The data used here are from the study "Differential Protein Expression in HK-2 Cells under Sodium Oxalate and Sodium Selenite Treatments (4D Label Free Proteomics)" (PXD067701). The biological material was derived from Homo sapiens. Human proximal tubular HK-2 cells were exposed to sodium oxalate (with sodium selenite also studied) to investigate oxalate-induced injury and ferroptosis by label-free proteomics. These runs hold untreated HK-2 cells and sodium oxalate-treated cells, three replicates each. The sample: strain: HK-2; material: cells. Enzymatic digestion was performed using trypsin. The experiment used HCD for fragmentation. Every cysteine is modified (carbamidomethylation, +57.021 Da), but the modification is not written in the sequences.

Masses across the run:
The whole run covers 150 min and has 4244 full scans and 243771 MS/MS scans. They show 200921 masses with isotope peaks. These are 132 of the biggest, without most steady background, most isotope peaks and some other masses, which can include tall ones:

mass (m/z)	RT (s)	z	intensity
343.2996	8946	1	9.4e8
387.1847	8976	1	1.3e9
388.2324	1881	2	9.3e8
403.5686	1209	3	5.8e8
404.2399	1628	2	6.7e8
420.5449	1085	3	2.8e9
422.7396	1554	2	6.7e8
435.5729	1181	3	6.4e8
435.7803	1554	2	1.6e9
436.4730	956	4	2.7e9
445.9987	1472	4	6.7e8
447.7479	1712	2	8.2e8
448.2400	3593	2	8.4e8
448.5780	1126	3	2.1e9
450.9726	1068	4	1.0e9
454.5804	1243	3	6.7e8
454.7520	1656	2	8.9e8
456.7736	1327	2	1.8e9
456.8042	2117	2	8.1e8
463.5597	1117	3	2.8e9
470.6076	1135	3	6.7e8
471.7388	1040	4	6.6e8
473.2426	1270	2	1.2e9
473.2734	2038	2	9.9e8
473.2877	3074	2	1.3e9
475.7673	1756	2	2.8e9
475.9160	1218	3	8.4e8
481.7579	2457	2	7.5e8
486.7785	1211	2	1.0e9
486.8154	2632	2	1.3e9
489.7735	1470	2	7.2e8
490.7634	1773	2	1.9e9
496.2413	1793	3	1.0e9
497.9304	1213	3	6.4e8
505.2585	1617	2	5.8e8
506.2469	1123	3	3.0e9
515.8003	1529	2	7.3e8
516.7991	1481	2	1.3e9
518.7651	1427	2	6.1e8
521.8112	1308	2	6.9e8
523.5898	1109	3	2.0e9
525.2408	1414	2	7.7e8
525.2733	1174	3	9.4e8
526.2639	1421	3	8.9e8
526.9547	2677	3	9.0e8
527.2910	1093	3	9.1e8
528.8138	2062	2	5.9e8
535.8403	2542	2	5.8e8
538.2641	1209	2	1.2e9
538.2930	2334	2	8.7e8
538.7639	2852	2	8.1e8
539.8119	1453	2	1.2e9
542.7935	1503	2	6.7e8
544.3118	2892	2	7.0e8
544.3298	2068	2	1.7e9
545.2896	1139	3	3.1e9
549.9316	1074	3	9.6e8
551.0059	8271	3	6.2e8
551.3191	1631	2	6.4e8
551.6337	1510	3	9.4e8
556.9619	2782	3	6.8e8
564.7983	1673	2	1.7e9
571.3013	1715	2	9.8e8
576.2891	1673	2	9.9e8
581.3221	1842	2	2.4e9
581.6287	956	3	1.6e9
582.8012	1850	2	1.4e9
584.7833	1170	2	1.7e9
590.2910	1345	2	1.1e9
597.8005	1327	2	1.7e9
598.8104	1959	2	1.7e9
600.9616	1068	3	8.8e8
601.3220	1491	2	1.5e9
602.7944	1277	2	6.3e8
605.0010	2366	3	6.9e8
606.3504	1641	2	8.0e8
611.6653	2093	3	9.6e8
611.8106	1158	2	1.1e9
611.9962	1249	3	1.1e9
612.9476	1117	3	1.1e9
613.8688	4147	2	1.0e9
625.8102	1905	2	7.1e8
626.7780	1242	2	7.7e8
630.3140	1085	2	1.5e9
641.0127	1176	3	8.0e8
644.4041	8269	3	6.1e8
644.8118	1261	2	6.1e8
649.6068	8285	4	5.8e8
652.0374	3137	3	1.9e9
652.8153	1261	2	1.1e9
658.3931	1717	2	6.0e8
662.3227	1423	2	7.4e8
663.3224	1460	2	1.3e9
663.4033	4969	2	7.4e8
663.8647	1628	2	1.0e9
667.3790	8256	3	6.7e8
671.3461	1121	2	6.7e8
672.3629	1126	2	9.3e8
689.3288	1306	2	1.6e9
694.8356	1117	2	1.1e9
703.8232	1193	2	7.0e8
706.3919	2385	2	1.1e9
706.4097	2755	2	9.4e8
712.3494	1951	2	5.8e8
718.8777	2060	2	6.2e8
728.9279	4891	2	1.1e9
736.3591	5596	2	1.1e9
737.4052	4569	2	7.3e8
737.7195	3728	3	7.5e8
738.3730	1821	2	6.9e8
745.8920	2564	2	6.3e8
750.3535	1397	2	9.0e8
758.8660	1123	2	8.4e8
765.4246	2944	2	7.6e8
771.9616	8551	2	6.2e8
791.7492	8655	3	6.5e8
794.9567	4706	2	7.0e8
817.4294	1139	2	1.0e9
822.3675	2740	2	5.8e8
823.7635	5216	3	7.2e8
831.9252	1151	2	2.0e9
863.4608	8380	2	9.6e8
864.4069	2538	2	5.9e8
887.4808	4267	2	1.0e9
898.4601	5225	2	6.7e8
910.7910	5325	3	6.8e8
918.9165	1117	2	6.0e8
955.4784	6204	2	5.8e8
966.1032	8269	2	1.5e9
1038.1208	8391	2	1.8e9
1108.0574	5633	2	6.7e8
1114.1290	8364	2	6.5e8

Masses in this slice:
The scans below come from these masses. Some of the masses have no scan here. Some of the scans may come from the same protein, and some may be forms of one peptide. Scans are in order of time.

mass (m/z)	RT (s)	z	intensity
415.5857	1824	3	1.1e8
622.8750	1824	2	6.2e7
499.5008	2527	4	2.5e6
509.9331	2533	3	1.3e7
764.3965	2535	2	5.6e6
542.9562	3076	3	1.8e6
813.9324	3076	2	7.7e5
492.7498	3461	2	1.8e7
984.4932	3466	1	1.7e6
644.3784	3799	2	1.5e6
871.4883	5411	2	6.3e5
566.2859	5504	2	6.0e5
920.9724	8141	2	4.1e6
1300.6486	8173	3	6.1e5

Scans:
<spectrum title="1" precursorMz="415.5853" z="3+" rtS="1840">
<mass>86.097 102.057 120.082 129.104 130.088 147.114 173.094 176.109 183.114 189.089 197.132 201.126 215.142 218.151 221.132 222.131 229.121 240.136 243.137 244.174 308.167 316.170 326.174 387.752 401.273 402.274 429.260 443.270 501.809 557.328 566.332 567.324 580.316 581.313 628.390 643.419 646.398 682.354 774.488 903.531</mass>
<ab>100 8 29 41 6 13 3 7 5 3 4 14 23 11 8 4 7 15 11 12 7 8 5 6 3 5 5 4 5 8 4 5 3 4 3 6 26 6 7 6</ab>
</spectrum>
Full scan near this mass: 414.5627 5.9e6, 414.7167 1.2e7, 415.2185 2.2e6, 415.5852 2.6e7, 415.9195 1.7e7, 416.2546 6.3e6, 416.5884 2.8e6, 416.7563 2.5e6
Match: IEVEKPFAIAK, secure
Protein: Peptidyl-prolyl cis-trans isomerase B (PPIB, P23284)
Labelled peaks: y1 +K (147.114), y2 +A (218.151), y4 +AI (402.274), y6 +PF (646.398), y7 +K (774.488), y7²⁺ (387.752), y8 +E (903.531), y9²⁺ +V (501.809), y10²⁺ +E (566.332), b2 +IE (243.137), y1-H2O (129.104), y1-NH3 (130.088), y2-NH3 (201.126), y8-H2O²⁺ (443.270), y10-H2O²⁺ (557.328), a2 (215.142), internal EV (229.121), internal PFA (316.170), Imm-L/I (86.097), Imm-E (102.057), Imm-F (120.082)

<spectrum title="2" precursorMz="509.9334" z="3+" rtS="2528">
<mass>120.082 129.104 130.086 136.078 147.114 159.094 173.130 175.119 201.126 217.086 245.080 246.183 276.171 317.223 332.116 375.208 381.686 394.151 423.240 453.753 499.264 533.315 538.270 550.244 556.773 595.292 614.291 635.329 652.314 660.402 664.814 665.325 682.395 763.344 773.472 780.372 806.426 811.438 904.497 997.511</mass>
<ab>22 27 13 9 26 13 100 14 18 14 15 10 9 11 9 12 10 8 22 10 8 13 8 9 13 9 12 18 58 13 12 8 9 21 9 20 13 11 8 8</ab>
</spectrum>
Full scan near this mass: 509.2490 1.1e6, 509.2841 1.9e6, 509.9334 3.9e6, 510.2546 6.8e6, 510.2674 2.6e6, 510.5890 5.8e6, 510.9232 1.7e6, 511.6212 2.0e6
Match: IKDFMIQGGDFTR, secure
Protein: Peptidyl-prolyl cis-trans isomerase B (PPIB, P23284)
Labelled peaks: y1 +R (175.119), y2 +T (276.171), y3 +F (423.240), y4 +D (538.270), y5 +G (595.292), y6 +G (652.314), y7 +Q (780.372), b5 (635.329), y7-NH3 (763.344), y7-H2O²⁺ (381.686), internal DFM (394.151), Imm-F (120.082)

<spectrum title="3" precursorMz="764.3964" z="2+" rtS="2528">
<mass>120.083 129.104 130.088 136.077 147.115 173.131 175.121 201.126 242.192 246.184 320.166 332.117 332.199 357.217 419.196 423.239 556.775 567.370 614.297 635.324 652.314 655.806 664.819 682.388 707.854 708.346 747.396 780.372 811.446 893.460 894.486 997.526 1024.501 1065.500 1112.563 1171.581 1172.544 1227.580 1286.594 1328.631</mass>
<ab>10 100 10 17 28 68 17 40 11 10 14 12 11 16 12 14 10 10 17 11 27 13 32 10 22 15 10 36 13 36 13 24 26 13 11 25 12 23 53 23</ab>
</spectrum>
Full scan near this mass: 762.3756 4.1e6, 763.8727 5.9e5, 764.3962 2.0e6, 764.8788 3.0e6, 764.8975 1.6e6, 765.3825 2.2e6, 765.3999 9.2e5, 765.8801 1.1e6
The same neutral mass as scan 2, in a different charge state and at about the same time. Shared peaks include that scan's b5, y1, y3, y6 and y7.
Match: IKDFMIQGGDFTR, secure
Protein: Peptidyl-prolyl cis-trans isomerase B (PPIB, P23284)
Labelled peaks: y1 +R (175.121), y3 +FT (423.239), y6 +GGD (652.314), y7 +Q (780.372), y8 +I (893.460), y9 +M (1024.501), y10 +F (1171.581), y11 +D (1286.594), y12²⁺ +K (707.854), b2 +IK (242.192), b3 +D (357.217), b5 +FM (635.324), Imm-F (120.083)

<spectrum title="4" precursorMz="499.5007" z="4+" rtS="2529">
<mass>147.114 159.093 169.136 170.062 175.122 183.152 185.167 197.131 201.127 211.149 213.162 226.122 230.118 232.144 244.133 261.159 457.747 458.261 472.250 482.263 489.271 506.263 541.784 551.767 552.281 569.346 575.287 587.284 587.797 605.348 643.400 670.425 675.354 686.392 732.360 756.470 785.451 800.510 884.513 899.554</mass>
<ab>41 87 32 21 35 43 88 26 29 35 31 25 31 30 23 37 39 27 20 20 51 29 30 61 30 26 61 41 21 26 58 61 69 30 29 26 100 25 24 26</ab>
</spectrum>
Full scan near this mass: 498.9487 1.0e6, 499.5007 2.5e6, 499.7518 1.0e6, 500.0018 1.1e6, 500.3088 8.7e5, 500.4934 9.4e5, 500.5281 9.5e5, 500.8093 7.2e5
Match: TQEVHHPICAFWDLNK, probable
Protein: Adhesion G-protein coupled receptor G6 (ADGRG6, Q86SQ4)
Labelled peaks: y1 +K (147.114), y2 +N (261.159), y4 +DL (489.271), y5 +W (675.354), b2 +TQ (230.118), b9²⁺ (551.767), b10²⁺ +A (587.284), y2-NH3 (244.133), y4-NH3 (472.250), Imm-W (159.093)

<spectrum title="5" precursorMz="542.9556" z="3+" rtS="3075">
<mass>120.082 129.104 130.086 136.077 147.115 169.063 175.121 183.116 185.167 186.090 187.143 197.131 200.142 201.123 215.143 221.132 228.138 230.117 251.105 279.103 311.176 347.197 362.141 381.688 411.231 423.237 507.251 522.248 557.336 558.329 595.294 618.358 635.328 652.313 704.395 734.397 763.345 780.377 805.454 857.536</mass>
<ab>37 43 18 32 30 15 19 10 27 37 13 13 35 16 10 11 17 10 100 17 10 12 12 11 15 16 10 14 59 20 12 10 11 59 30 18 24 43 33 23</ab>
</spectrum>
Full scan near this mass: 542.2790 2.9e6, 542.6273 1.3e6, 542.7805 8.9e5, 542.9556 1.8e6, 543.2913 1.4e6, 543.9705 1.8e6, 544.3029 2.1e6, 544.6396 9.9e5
Compared with scan 2, the neutral mass is about 99.07 Da heavier. Recurring here: scan 2's y1, y3, y5, y6 and y7. Shifted by that mass: scan 2's b5 to 734.397 (b6 here).
Match: VIKDFMIQGGDFTR, probable
Protein: Peptidyl-prolyl cis-trans isomerase B (PPIB, P23284)
Labelled peaks: y1 +R (175.121), y3 +FT (423.237), y5 +GD (595.294), y6 +G (652.313), y7 +Q (780.377), b6 (734.397), y7-NH3 (763.345), y7-H2O²⁺ (381.688), a2 (185.167), internal KDFM (522.248), Imm-F (120.082)

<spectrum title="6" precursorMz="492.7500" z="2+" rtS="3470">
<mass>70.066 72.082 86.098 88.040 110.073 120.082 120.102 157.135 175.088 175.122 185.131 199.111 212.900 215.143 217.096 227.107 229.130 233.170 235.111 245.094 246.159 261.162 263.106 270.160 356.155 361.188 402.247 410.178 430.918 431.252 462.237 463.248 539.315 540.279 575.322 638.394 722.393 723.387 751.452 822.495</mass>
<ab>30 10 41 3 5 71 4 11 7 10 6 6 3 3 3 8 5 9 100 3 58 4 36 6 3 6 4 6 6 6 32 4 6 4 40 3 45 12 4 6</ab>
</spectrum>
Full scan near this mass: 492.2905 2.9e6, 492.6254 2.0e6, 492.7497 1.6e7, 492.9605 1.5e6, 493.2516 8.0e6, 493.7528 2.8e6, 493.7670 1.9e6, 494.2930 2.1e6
Match: DFFLTDAR, secure
Protein: Ribosomal L1 domain-containing protein 1 (RSL1D1, O76021)
Labelled peaks: y1 +R (175.122), y2 +A (246.159), y3 +D (361.188), y4 +T (462.237), y5 +L (575.322), y6 +F (722.393), b2 +DF (263.106), b3 +F (410.178), y2-NH3 (229.130), b2-H2O (245.094), a1 (88.040), a2 (235.111), internal LT (215.143), internal FL-CO (233.170), internal FL (261.162), Imm-L/I (86.098), Imm-F (120.082)

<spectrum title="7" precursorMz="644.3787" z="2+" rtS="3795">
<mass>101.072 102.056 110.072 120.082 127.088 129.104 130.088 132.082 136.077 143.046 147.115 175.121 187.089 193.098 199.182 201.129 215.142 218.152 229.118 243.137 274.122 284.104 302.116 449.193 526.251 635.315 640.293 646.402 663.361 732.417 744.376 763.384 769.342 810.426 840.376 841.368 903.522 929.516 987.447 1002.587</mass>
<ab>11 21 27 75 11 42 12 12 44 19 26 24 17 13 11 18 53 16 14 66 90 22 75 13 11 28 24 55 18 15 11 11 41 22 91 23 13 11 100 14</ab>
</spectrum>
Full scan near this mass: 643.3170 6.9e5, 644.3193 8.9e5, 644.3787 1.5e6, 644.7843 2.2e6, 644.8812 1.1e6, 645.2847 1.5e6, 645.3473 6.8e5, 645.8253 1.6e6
Match: IEVEK(+43.01)PFAIAK, outside chance or (+43.01)-IEVEKPFAIAK, outside chance
Protein: Peptidyl-prolyl cis-trans isomerase B (PPIB, P23284), if the peptide is right
Labelled peaks (top candidate): y1 +K (147.115), y2 +A (218.152), y6 (646.402), b2 +IE (243.137), y1-H2O (129.104), y1-NH3 (130.088), y8-NH3 (929.516), a2 (215.142), Imm-E (102.056), Imm-F (120.082)

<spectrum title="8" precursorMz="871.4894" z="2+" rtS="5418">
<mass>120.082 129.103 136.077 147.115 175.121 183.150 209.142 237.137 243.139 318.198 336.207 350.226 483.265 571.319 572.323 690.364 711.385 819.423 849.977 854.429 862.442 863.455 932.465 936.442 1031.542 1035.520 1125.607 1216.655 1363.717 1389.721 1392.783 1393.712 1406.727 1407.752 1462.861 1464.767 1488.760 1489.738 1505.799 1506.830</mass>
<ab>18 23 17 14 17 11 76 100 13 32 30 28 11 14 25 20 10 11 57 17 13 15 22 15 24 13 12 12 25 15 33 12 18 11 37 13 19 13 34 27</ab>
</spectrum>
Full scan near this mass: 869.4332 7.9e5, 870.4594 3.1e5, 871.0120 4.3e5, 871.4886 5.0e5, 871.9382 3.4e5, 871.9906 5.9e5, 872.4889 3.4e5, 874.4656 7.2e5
Match: HVVFGK(+43.01)VLEGMEVVR, uncertain
Protein: Peptidyl-prolyl cis-trans isomerase B (PPIB, P23284), if the peptide is right
Labelled peaks: y1 +R (175.121), y6 (690.364), y8 +LE (932.465), y9 +V (1031.542), y12 +FGK(+43.01) (1406.727), y13 +V (1505.799), b2 +HV (237.137), b3 +V (336.207), b4 +F (483.265), b6 +GK(+43.01) (711.385), y12-NH3 (1389.721), y13-NH3 (1488.760), a2 (209.142), Imm-F (120.082)

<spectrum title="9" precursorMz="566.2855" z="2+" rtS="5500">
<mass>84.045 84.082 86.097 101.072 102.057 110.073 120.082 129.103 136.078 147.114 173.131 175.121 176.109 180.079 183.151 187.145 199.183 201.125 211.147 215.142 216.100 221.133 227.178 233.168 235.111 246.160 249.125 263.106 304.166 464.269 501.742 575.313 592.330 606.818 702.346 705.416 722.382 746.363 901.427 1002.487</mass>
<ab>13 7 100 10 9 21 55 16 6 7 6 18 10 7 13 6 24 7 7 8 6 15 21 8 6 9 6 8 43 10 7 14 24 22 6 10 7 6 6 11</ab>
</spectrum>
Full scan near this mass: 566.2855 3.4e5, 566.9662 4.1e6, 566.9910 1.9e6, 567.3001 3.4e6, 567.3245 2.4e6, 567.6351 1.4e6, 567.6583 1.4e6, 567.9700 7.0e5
Relative to scan 6, the neutral mass is about 147.07 Da heavier. The peaks in common include that scan's y1, y2, y5 and y6.
Match: FDFFLTDAR, favoured
Protein: Ribosomal L1 domain-containing protein 1 (RSL1D1, O76021), if the peptide is right
Labelled peaks: y1 +R (175.121), y2 +A (246.160), y5 +LTD (575.313), y6 +F (722.382), b2 +FD (263.106), a2 (235.111), Imm-L/I (86.097), Imm-F (120.082)

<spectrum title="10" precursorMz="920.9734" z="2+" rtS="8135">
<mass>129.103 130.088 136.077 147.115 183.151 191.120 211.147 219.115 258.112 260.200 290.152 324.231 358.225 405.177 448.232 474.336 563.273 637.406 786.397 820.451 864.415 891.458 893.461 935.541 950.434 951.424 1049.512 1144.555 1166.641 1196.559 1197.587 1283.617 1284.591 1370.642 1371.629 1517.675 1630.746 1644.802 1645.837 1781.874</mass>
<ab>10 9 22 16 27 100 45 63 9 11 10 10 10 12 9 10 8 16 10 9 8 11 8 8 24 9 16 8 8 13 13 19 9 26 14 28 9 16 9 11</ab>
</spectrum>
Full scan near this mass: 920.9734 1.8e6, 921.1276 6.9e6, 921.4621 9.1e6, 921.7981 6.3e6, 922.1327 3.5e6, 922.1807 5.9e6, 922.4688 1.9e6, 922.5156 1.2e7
Match: LPIFSSFVSNWDEATK, secure
Protein: Ribosomal L1 domain-containing protein 1 (RSL1D1, O76021)
Labelled peaks: y1 +K (147.115), y4 +EAT (448.232), y5 +D (563.273), y8 +SNW (950.434), y9 +V (1049.512), y10 +F (1196.559), y11 +S (1283.617), y12 +S (1370.642), y13 +F (1517.675), y14 +I (1630.746), y15²⁺ +P (864.415), b2 +LP (211.147), b3 +I (324.231), y1-H2O (129.103), y1-NH3 (130.088), a2 (183.151)

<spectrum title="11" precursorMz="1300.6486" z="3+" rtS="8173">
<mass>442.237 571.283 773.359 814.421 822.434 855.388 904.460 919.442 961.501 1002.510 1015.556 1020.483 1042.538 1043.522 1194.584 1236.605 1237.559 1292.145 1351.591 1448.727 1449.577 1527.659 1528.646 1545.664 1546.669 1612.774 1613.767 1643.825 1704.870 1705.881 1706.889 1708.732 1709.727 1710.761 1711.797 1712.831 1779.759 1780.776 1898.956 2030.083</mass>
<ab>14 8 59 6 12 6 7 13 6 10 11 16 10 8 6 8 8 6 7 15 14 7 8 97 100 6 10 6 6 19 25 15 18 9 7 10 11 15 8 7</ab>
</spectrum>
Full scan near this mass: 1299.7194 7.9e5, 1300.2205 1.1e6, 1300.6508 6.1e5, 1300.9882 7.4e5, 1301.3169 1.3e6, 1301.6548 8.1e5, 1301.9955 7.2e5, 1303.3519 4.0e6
Match: unidentified

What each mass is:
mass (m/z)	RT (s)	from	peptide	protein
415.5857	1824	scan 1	IEVEKPFAIAK	PPIB
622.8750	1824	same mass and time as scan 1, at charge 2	IEVEKPFAIAK	PPIB
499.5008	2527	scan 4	TQEVHHPICAFWDLNK	ADGRG6
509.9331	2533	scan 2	IKDFMIQGGDFTR	PPIB
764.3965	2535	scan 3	IKDFMIQGGDFTR	PPIB
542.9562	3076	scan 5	VIKDFMIQGGDFTR	PPIB
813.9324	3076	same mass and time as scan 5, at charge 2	VIKDFMIQGGDFTR	PPIB
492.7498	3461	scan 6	DFFLTDAR	RSL1D1
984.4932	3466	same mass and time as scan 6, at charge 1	DFFLTDAR	RSL1D1
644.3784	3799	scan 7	IEVEK(+43.01)PFAIAK (only a guess)	PPIB, if the peptide is right
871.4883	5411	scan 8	HVVFGK(+43.01)VLEGMEVVR (only a guess)	PPIB, if the peptide is right
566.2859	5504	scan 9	FDFFLTDAR (uncertain)	RSL1D1, if the peptide is right
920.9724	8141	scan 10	LPIFSSFVSNWDEATK	RSL1D1
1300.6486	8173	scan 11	no label	-

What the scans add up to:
- Scans 1, 2, 3 and 5: 3 peptides of Peptidyl-prolyl cis-trans isomerase B (PPIB, P23284). These scans cover residues 96-109 and 205-215 of its 216 residues. Scans 7 and 8 may belong here too.
- Scans 6 and 10: 2 peptides of Ribosomal L1 domain-containing protein 1 (RSL1D1, O76021). These scans cover residues 153-160 and 261-276 of its 490 residues. Scan 9 may belong here too.